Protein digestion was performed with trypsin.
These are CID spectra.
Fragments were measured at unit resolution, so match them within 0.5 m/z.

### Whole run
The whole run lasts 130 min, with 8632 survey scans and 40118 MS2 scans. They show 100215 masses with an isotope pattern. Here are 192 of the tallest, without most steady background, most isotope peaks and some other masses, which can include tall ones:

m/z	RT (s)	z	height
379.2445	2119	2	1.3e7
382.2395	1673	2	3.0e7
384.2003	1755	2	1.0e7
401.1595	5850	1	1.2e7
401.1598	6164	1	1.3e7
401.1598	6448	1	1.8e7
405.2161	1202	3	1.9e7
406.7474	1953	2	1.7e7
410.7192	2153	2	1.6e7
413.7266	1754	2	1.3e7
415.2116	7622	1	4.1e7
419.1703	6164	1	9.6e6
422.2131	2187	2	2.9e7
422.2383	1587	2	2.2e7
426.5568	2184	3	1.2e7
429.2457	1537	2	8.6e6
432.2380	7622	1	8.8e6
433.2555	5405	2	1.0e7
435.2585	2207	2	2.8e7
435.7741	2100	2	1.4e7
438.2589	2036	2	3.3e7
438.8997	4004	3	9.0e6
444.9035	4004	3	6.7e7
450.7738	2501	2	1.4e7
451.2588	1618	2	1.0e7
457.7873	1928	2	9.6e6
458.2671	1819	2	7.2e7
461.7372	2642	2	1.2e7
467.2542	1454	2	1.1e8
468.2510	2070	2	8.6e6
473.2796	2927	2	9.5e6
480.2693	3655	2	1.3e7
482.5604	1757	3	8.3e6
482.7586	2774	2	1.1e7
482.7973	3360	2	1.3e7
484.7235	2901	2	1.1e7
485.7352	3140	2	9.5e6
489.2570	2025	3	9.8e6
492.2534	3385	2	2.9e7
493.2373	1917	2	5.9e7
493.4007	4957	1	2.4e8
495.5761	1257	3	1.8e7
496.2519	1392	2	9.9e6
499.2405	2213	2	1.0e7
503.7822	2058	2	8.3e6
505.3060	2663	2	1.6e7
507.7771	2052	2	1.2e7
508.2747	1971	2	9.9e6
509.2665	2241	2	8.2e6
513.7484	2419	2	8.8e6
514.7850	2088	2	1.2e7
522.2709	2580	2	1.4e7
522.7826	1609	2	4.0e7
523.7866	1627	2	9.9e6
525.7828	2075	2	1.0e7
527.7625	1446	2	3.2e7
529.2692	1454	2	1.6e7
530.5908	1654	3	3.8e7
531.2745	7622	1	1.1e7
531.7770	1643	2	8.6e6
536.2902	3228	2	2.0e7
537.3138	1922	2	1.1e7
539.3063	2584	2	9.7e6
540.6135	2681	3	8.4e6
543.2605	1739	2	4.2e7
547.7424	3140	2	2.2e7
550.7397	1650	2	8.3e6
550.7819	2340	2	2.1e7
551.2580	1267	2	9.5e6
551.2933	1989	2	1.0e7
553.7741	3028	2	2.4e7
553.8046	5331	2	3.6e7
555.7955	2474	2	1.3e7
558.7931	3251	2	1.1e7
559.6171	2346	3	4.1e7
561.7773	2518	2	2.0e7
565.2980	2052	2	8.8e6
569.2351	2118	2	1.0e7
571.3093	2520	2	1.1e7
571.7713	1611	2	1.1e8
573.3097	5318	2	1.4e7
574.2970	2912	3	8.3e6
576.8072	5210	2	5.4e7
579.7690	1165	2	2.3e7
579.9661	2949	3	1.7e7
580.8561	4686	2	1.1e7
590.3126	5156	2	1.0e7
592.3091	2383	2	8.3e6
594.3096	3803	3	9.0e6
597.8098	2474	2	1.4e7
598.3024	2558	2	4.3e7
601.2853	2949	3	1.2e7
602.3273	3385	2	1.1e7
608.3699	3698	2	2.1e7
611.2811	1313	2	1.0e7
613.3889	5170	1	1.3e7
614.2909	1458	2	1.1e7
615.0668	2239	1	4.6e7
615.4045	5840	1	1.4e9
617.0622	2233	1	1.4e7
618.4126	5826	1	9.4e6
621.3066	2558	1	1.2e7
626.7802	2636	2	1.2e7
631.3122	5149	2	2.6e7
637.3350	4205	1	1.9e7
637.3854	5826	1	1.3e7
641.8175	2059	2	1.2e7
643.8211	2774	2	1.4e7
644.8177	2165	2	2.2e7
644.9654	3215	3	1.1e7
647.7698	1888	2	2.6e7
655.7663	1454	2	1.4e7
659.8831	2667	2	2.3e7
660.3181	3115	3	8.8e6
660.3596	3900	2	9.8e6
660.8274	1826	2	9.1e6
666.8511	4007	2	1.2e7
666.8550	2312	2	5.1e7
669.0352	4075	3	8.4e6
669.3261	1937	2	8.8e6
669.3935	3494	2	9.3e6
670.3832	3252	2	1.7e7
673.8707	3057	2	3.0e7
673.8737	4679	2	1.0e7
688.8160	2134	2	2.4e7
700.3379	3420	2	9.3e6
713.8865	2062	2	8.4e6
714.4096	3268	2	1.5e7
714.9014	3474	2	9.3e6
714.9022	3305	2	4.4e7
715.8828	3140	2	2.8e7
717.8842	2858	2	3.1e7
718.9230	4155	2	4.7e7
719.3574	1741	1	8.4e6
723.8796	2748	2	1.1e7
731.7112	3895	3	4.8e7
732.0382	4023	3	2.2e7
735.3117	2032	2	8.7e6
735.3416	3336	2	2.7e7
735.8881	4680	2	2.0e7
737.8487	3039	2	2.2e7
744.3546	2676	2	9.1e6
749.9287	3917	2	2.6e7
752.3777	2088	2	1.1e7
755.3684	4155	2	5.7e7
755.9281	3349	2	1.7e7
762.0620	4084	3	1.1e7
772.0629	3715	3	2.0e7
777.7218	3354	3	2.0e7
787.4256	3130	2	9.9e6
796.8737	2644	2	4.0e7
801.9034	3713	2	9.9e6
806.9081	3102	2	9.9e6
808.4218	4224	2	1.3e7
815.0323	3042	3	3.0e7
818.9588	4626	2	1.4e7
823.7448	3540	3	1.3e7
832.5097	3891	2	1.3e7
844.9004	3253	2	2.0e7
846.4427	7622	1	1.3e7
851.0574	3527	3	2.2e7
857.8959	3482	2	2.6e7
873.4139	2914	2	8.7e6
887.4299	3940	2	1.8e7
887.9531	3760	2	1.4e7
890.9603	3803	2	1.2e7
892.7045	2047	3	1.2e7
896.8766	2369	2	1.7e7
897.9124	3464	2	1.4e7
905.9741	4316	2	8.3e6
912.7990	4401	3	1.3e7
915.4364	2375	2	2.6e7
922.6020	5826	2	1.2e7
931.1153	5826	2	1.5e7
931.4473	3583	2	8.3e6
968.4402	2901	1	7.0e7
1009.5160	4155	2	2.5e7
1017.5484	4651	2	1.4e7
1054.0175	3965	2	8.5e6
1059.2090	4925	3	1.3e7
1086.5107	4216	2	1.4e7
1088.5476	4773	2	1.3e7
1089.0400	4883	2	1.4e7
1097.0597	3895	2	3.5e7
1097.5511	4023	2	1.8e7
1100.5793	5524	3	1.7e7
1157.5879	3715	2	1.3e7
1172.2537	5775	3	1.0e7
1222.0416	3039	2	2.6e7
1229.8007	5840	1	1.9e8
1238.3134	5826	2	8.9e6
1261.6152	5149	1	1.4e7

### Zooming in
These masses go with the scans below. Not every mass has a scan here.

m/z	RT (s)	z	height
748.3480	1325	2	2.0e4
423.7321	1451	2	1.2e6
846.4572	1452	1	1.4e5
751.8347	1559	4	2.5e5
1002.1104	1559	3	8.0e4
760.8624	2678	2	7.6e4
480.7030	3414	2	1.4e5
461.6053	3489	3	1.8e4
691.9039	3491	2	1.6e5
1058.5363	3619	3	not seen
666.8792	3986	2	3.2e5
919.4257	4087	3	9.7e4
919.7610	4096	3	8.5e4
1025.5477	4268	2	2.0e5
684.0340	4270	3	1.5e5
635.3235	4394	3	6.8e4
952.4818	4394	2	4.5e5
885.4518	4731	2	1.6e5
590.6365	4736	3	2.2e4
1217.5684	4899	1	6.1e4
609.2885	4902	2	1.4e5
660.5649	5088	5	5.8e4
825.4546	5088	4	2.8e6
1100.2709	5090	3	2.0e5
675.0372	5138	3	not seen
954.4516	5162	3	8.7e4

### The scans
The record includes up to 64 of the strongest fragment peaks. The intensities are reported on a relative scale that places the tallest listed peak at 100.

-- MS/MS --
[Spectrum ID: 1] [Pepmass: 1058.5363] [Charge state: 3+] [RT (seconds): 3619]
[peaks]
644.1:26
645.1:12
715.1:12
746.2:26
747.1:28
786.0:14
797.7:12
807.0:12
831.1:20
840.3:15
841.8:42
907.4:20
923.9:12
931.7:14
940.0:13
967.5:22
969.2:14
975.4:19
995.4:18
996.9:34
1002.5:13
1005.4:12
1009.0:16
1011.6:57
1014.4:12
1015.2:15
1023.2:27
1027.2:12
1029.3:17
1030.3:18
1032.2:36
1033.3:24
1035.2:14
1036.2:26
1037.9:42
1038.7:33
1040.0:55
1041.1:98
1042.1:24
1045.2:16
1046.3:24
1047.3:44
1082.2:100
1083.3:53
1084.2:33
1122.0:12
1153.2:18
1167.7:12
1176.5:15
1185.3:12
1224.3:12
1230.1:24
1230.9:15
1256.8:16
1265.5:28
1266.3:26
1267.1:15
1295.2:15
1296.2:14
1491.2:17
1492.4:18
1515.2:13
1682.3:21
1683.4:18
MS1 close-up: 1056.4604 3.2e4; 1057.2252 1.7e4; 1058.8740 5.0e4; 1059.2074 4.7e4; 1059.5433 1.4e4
Match: RNVEDLIMNVGAGGGGAAPVAAAPAGAAAPAAEEK
How sure: probable
Explained peaks: 995.4 [y25++]; 1045.2 [y26++ +V]; 1224.3 [y29++ +IMN]; 841.8 [b18++]; 940.0 [b20++ +PV]; 975.4 [b21++ +A]; 1230.1 [b28++]; 1256.8 [b29-H2O++]; 840.3 [b7 or y9-NH3]; 1167.7 [y28++ or b10-NH3]

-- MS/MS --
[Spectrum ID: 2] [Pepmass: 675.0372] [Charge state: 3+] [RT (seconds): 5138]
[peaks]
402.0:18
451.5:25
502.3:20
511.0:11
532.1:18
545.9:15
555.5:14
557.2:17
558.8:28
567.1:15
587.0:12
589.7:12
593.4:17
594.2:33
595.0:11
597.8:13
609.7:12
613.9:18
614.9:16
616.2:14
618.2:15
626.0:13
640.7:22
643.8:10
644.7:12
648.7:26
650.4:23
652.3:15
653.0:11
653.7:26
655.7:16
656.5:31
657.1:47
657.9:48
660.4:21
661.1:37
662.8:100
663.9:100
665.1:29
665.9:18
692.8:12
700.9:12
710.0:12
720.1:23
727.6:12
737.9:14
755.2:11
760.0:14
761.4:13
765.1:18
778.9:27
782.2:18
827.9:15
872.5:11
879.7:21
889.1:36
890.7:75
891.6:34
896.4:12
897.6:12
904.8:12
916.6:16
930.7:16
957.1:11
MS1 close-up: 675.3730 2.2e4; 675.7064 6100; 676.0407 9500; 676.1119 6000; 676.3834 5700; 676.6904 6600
Match: LTQTYLTLSLEDIANTVK
How sure: probable
Explained peaks: 532.1 [y5]; 889.1 [y8 +EDI]; 652.3 [y12++]; 904.8 [y16++]; 720.1 [b6]

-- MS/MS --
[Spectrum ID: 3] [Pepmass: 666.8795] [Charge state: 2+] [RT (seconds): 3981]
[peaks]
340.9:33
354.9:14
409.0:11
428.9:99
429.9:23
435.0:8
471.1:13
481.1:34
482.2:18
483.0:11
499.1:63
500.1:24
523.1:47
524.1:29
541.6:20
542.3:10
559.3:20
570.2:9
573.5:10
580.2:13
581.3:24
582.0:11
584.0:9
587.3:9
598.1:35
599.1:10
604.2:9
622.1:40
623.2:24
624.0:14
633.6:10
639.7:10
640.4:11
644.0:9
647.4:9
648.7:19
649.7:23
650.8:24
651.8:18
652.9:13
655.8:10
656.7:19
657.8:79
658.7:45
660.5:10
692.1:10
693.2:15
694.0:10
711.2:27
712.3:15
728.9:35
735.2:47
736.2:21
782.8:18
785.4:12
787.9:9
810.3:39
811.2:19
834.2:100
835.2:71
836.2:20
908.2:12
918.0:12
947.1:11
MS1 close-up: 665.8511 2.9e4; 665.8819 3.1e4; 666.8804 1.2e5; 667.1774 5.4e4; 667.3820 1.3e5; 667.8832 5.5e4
Match: GINTLVLVNDFK
How sure: confident
Explained peaks: 409.0 [y3 +DFK]; 523.1 [y4 +N]; 622.1 [y5 +V]; 735.2 [y6 +L]; 834.2 [y7 +V]; 499.1 [b5]; 598.1 [b6 +V]; 711.2 [b7 +L]; 810.3 [b8 +V]; 481.1 [b5-H2O]; 580.2 [b6-H2O]; 693.2 [b7-H2O]; 471.1 [a5]; 657.8 [prec-H2O++]; 500.1 [b5 iso1]; 599.1 [b6 iso1]; 712.3 [b7 iso1]; 736.2 [y6 iso1]; 811.2 [b8 iso1]

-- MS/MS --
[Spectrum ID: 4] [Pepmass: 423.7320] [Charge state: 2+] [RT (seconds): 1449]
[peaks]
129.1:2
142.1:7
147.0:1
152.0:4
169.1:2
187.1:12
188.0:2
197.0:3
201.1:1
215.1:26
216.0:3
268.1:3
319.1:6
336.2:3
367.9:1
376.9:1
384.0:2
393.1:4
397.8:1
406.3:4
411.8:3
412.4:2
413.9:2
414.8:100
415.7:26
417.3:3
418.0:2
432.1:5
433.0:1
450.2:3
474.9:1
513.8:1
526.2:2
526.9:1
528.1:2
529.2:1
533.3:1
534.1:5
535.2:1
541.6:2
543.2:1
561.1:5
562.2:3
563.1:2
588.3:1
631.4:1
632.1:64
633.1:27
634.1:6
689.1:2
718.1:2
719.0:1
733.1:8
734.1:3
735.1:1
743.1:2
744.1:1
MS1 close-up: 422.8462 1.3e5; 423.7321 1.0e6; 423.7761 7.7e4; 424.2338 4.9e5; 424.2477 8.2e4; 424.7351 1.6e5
Match: LTAEIGDK
How sure: confident
Explained peaks: 319.1 [y3 +GDK]; 432.1 [y4 +I]; 561.1 [y5 +E]; 632.1 [y6 +A]; 733.1 [y7 +T]; 215.1 [b2 +LT]; 197.0 [b2-H2O]; 268.1 [b3-H2O]; 187.1 [a2]; 414.8 [prec-H2O++]; 433.0 [y4 iso1]; 633.1 [y6 iso1]; 734.1 [y7 iso1]

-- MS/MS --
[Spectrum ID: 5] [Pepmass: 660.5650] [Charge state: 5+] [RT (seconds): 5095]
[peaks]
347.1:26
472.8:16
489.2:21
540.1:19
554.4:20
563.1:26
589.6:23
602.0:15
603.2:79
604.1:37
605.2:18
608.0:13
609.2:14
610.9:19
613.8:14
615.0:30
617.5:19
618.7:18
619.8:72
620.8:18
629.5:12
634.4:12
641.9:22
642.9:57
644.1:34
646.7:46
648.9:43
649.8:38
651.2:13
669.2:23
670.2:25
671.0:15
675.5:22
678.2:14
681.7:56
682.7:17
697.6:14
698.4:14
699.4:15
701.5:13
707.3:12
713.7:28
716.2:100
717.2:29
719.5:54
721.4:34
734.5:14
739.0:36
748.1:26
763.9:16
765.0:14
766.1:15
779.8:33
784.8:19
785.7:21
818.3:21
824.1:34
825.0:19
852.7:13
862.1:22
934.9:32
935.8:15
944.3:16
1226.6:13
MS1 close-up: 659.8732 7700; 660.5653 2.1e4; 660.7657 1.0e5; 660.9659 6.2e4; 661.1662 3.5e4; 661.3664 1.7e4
Match: ELAAKPDVDGFLVGGASLKPEFIDIINAATVK
How sure: probable
Explained peaks: 347.1 [y3 +TVK]; 489.2 [y5 +AA]; 603.2 [y6 +N]; 716.2 [y7 +I]; 944.3 [y9 +DI]; 472.8 [y9++]; 648.9 [y19+++]; 681.7 [y20+++ +V]; 719.5 [y21+++ +L]; 678.2 [b13++]; 934.9 [b19++]; 1226.6 [b24-H2O++]; 707.3 [b7-H2O or b14++]; 824.1 [b8 or b24+++]; 604.1 [y6 iso1]; 717.2 [y7 iso1]

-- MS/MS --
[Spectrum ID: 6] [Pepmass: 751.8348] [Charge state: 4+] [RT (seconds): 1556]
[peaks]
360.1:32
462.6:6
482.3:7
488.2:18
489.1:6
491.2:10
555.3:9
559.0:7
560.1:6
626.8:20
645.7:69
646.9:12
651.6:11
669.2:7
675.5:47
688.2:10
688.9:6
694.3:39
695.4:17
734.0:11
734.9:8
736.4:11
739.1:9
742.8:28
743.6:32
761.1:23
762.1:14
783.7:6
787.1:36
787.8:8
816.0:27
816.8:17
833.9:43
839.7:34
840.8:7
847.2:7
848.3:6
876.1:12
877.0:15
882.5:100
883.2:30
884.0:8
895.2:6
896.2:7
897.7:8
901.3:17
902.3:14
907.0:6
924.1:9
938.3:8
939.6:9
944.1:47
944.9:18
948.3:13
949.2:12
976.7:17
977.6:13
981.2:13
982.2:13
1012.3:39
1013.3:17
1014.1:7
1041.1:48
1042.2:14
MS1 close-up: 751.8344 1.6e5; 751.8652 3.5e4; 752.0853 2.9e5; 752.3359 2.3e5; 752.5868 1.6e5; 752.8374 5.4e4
Match: KSQEEQERPSSDYETTGAGYDSAQGQR
How sure: confident
Explained peaks: 360.1 [y3 +GQR]; 488.2 [y4 +Q]; 761.1 [y7 +DSA]; 462.6 [y8++ +Y]; 491.2 [y9++ +G]; 555.3 [y11++ +GA]; 847.2 [b14++]; 897.7 [b15++ +T]; 948.3 [b16++ +T]; 976.7 [b17++ +G]; 1012.3 [b18++ +A]; 675.5 [b18+++]; 1041.1 [b19++ +G]; 694.3 [b19+++]; 787.1 [b21+++ +YD]; 839.7 [b23+++ +SA]; 882.5 [b24+++ +Q]; 944.1 [b26+++ +GQ]; 489.1 [y4 iso1]; 762.1 [y7 iso1]

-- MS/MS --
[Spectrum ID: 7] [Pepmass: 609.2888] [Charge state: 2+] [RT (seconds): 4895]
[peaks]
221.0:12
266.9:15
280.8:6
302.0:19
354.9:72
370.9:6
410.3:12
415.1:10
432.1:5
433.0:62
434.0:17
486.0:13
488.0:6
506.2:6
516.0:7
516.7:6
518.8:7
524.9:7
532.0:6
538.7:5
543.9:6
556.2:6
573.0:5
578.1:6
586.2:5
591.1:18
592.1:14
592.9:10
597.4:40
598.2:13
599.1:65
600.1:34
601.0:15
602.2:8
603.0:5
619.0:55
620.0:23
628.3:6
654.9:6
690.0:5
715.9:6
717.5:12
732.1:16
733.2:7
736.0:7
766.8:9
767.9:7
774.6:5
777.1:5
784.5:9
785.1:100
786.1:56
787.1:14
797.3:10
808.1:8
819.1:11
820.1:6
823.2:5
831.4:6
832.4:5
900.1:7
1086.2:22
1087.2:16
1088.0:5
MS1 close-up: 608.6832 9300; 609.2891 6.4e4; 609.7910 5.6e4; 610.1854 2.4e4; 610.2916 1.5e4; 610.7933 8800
Match: NLEELWDGEI
How sure: confident
Explained peaks: 433.0 [y4]; 619.0 [y5 +W]; 732.1 [y6 +L]; 486.0 [b4]; 599.1 [b5 +L]; 785.1 [b6 +W]; 900.1 [b7 +D]; 1086.2 [b9 +GE]; 415.1 [y4-H2O]; 434.0 [y4 iso1]; 620.0 [y5 iso1]; 733.2 [y6 iso1]; 786.1 [b6 iso1]; 1087.2 [b9 iso1]

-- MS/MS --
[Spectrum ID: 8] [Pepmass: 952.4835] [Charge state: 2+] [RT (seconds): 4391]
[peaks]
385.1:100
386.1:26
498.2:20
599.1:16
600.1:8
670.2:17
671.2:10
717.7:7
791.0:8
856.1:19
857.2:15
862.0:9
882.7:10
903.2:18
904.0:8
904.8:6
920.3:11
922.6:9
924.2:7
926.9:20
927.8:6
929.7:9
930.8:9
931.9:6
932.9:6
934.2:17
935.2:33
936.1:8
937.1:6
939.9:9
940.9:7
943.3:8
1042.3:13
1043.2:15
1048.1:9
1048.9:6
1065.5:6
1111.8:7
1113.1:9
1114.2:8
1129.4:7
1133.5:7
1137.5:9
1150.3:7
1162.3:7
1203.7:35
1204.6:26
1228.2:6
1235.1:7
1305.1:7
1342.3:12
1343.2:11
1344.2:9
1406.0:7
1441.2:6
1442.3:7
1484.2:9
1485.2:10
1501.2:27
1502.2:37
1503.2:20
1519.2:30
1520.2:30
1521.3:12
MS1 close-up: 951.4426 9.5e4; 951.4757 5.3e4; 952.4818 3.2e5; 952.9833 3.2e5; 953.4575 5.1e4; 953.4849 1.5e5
Match: FSVEVNDAGEWATIPLR
How sure: confident
Explained peaks: 385.1 [y3 +PLR]; 498.2 [y4 +I]; 599.1 [y5 +T]; 670.2 [y6 +A]; 856.1 [y7 +W]; 1042.3 [y9 +GE]; 1113.1 [y10 +A]; 1228.2 [y11 +D]; 1342.3 [y12 +N]; 791.0 [b7]; 862.0 [b8 +A]; 1048.1 [b10 +GE]; 1305.1 [b12 +WA]; 1519.2 [b14 +TI]; 943.3 [prec-H2O++]; 386.1 [y3 iso1]; 600.1 [y5 iso1]; 671.2 [y6 iso1]; 1048.9 [b10 iso1]; 1114.2 [y10 iso1]; 1343.2 [y12 iso1]; 1520.2 [b14 iso1]

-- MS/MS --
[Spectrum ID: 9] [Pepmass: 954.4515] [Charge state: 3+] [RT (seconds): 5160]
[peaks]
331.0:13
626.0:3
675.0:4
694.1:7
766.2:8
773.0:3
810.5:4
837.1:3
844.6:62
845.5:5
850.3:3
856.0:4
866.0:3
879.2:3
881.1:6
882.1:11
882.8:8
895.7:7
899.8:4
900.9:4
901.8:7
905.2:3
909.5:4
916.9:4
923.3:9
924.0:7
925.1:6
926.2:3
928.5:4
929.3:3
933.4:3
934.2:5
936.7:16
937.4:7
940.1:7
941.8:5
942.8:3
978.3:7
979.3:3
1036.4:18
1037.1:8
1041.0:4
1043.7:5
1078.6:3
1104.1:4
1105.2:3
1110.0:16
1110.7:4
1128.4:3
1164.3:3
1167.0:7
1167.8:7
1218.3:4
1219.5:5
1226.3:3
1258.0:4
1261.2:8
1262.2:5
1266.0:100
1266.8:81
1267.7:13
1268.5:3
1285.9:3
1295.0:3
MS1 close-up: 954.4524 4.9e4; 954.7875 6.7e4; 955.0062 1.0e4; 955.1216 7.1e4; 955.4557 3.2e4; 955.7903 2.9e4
Match: C[+57.0215]GLPTNFDASYC[+57.0215]YALGYAAGALLHAGK
How sure: probable
Explained peaks: 1036.4 [y20++]; 1110.0 [y21++ +F]; 1266.0 [y24++ +PTN]; 844.6 [y24+++]; 882.1 [y25+++ +L]; 331.0 [b3 +C[+57.0215]GL]; 766.2 [b13-H2O++ or y8]

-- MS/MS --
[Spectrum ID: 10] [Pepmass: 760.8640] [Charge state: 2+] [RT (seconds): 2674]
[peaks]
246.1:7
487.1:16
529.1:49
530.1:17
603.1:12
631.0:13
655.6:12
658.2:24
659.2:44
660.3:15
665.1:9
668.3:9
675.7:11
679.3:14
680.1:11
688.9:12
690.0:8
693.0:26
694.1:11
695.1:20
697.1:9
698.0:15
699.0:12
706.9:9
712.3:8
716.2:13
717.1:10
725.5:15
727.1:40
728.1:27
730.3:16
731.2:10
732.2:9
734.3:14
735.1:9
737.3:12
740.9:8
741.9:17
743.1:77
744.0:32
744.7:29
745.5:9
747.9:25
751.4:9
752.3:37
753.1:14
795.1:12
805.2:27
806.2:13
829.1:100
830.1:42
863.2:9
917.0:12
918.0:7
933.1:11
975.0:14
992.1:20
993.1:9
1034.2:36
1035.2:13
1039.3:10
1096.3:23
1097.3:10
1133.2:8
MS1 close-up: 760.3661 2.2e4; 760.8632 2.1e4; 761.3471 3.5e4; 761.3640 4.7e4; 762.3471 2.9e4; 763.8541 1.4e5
Match: ANMAVTQFEPADAR
How sure: confident
Explained peaks: 246.1 [y2 +AR]; 529.1 [y5 +PAD]; 658.2 [y6 +E]; 805.2 [y7 +F]; 1034.2 [y9 +TQ]; 668.3 [y12++ +MAV]; 487.1 [b5]; 716.2 [b7 +TQ]; 863.2 [b8 +F]; 659.2 [y12-H2O++]; 530.1 [y5 iso1]; 806.2 [y7 iso1]; 1035.2 [y9 iso1]

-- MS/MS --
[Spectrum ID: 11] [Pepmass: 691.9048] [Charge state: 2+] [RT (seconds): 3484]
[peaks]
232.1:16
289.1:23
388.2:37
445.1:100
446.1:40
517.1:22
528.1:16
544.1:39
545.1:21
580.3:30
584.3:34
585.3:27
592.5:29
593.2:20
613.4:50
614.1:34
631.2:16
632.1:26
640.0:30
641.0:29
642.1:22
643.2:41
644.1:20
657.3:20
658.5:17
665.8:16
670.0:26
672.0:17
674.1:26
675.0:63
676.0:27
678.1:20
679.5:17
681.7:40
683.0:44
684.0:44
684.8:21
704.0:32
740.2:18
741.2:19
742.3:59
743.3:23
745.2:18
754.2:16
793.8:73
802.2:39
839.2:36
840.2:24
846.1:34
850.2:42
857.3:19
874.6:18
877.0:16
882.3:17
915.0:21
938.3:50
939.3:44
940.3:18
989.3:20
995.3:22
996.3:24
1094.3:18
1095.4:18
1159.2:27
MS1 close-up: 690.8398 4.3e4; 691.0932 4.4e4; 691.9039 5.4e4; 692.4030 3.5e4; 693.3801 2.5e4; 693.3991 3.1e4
Match: VLEADIVVVGVGGR
How sure: confident
Explained peaks: 232.1 [y2 +GR]; 289.1 [y3 +G]; 388.2 [y4 +V]; 445.1 [y5 +G]; 544.1 [y6 +V]; 643.2 [y7 +V]; 742.3 [y8 +V]; 528.1 [b5]; 740.2 [b7 +IV]; 839.2 [b8 +V]; 938.3 [b9 +V]; 995.3 [b10 +G]; 1094.3 [b11 +V]; 683.0 [prec-H2O++]; 446.1 [y5 iso1]; 644.1 [y7 iso1]; 743.3 [y8 iso1]; 840.2 [b8 iso1]

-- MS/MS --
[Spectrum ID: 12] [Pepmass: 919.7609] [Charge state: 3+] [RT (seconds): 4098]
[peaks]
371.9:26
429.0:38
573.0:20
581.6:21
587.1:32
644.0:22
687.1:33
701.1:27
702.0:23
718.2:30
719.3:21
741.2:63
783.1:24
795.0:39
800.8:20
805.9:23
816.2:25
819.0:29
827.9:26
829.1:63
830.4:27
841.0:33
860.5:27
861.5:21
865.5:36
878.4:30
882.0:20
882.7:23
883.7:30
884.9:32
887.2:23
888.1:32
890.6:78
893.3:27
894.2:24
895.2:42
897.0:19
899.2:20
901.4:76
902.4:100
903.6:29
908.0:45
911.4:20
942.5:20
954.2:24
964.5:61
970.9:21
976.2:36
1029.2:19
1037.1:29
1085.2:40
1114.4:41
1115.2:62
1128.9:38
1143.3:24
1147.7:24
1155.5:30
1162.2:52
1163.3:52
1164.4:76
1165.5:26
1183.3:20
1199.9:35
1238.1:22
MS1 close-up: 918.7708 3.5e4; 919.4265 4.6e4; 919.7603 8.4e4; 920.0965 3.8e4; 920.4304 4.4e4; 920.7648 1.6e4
Match: SATVAVDGDGFM[+15.9949]AQDIWFQNSAGPQK as its M+1 isotope
How sure: confident
Explained peaks: 371.9 [y3 +PQK]; 429.0 [y4 +G]; 587.1 [y6 +SA]; 829.1 [y8 +QN]; 976.2 [y9 +F]; 1162.2 [y10 +W]; 581.6 [y10++]; 795.0 [y14++]; 942.5 [y16++ +FM[+15.9949]]; 970.9 [y17++ +G]; 1114.4 [y20++ +DGD]; 1199.9 [y22++ +AV]; 644.0 [b7]; 816.2 [b9 +GD]; 1238.1 [b13]; 741.2 [b15++ +QD]; 890.6 [b17++ +IW]; 964.5 [b18++ +F]; 1085.2 [b20++ +QN]; 1128.9 [b21++ +S]; 701.1 [y7 or b8]; 1164.4 [b22++ or y21++]

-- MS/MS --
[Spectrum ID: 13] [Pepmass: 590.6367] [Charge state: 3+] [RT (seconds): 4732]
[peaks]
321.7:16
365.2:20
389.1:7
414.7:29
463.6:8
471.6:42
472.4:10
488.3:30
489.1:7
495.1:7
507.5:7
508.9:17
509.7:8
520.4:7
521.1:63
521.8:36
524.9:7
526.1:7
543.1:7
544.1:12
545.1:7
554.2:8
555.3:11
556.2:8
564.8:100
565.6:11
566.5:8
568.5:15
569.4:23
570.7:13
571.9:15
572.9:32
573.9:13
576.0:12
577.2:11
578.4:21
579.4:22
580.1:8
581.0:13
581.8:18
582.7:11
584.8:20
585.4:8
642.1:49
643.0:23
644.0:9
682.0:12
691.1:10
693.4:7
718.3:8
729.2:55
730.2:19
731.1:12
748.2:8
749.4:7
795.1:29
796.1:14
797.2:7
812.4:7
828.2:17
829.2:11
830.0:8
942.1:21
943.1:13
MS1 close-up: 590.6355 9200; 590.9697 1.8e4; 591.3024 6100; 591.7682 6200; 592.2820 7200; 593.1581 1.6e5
Match: NC[+57.0215]YFPLFVSPGVLEK
How sure: confident
Explained peaks: 389.1 [y3 +LEK]; 642.1 [y6 +PGV]; 729.2 [y7 +S]; 365.2 [y7++]; 414.7 [y8++ +V]; 682.0 [b5]; 795.1 [b6 +L]; 942.1 [b7 +F]; 471.6 [b7++]; 521.1 [b8++ +V]; 564.8 [b9++ +S]; 691.1 [b12++ +PGV]; 812.4 [b14++ +LE]; 488.3 [y9++ or y4]; 828.2 [y8 or y14++]; 643.0 [y6 iso1]; 730.2 [y7 iso1]; 796.1 [b6 iso1]; 943.1 [b7 iso1]

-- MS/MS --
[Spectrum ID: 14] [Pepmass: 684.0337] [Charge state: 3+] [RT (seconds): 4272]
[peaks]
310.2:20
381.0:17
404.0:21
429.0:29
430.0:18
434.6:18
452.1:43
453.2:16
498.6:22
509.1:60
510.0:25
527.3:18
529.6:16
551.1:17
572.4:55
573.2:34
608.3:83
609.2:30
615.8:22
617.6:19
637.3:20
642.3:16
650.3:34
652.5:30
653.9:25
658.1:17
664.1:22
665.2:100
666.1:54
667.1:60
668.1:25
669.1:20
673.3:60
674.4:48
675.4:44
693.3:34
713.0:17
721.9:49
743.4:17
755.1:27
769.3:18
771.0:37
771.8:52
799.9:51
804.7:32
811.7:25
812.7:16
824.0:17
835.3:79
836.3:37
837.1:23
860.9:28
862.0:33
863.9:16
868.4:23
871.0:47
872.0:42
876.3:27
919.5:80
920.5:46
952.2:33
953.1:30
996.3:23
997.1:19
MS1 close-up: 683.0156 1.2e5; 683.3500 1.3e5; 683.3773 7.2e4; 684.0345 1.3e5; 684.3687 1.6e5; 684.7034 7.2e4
Match: VIDTPITEAGFAGIGVGAAYK
How sure: confident
Explained peaks: 381.0 [y3 +AYK]; 452.1 [y4 +A]; 509.1 [y5 +G]; 665.2 [y7 +GV]; 835.3 [y9 +GI]; 527.3 [y11++ +FA]; 862.0 [y18++]; 919.5 [y19++ +D]; 693.3 [b14++]; 721.9 [b15++ +G]; 771.8 [b16++ +V]; 799.9 [b17++ +G]; 871.0 [b19++ +AA]; 713.0 [b15-H2O++]; 608.3 [y6 or b12++]; 453.2 [y4 iso1]; 510.0 [y5 iso1]; 666.1 [y7 iso1]; 836.3 [y9 iso1]

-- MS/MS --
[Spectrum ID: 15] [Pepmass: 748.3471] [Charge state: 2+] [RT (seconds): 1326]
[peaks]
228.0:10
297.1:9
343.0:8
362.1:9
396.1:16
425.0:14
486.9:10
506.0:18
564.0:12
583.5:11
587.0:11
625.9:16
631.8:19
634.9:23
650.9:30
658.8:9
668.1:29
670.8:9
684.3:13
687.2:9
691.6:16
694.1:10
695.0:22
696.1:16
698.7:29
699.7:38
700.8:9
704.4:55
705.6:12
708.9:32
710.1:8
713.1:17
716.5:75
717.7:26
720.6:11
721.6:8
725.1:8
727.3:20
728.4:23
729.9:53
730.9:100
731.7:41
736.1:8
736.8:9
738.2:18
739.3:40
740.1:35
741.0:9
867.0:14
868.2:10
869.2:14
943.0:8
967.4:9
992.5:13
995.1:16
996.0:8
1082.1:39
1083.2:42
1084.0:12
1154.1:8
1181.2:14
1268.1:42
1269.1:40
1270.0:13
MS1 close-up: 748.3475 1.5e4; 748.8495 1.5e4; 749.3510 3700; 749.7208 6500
Match: NISVSQESSSDTNK
How sure: confident
Explained peaks: 362.1 [y3 +TNK]; 564.0 [y5 +SD]; 650.9 [y6 +S]; 738.2 [y7 +S]; 867.0 [y8 +E]; 995.1 [y9 +Q]; 1082.1 [y10 +S]; 1181.2 [y11 +V]; 1268.1 [y12 +S]; 228.0 [b2 +NI]; 739.3 [prec-H2O++]; 996.0 [y9 iso1]; 1269.1 [y12 iso1]

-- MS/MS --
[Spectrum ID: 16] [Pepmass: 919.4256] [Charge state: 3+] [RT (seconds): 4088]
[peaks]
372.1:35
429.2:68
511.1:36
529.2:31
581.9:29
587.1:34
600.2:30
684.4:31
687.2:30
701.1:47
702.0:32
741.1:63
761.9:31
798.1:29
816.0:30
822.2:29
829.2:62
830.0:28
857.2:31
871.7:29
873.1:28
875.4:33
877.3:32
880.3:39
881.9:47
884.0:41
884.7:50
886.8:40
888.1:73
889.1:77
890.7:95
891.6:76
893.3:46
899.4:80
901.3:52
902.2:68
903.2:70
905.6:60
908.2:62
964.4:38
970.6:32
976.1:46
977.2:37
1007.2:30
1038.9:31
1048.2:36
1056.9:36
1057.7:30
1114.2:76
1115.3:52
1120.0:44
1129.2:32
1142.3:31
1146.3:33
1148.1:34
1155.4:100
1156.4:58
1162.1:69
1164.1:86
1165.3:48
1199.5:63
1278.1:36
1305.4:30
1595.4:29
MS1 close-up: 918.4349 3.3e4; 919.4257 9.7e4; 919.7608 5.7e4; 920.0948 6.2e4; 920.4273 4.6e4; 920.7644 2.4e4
Match: SATVAVDGDGFM[+15.9949]AQDIWFQNSAGPQK
How sure: confident
Explained peaks: 372.1 [y3 +PQK]; 429.2 [y4 +G]; 587.1 [y6 +SA]; 829.2 [y8 +QN]; 976.1 [y9 +F]; 1162.1 [y10 +W]; 581.9 [y10++]; 970.6 [y17++]; 1056.9 [y19++ +GD]; 1114.2 [y20++ +D]; 1164.1 [y21++ +V]; 1199.5 [y22++ +A]; 529.2 [b6]; 816.0 [b9 +DGD]; 873.1 [b10 +G]; 741.1 [b15++]; 890.7 [b17++ +IW]; 964.4 [b18++ +F]; 1129.2 [b21++ +QNS]; 1305.4 [b25++]; 881.9 [b17-H2O++]; 1120.0 [b21-H2O++]; 701.1 [y7 or b8]; 798.1 [b9-H2O or b16++]; 977.2 [y9 iso1]

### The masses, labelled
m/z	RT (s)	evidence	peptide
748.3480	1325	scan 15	NISVSQESSSDTNK
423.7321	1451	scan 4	LTAEIGDK
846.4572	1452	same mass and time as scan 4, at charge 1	LTAEIGDK
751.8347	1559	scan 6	KSQEEQERPSSDYETTGAGYDSAQGQR
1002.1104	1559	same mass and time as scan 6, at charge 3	KSQEEQERPSSDYETTGAGYDSAQGQR
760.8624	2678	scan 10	ANMAVTQFEPADAR
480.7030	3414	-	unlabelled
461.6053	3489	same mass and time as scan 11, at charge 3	VLEADIVVVGVGGR
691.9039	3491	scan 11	VLEADIVVVGVGGR
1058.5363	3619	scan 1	RNVEDLIMNVGAGGGGAAPVAAAPAGAAAPAAEEK
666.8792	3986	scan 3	GINTLVLVNDFK
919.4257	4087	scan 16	SATVAVDGDGFM[+15.9949]AQDIWFQNSAGPQK
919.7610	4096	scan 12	SATVAVDGDGFM[+15.9949]AQDIWFQNSAGPQK as its M+1 isotope
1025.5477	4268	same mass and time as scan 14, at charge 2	VIDTPITEAGFAGIGVGAAYK
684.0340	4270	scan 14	VIDTPITEAGFAGIGVGAAYK
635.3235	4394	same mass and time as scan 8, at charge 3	FSVEVNDAGEWATIPLR
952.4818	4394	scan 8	FSVEVNDAGEWATIPLR
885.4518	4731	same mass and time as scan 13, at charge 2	NC[+57.0215]YFPLFVSPGVLEK
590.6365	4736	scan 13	NC[+57.0215]YFPLFVSPGVLEK
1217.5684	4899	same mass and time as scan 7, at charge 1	NLEELWDGEI
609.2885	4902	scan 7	NLEELWDGEI
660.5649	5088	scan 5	ELAAKPDVDGFLVGGASLKPEFIDIINAATVK
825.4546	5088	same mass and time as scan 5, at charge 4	ELAAKPDVDGFLVGGASLKPEFIDIINAATVK
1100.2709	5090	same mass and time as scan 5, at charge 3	ELAAKPDVDGFLVGGASLKPEFIDIINAATVK
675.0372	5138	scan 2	LTQTYLTLSLEDIANTVK
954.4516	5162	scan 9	C[+57.0215]GLPTNFDASYC[+57.0215]YALGYAAGALLHAGK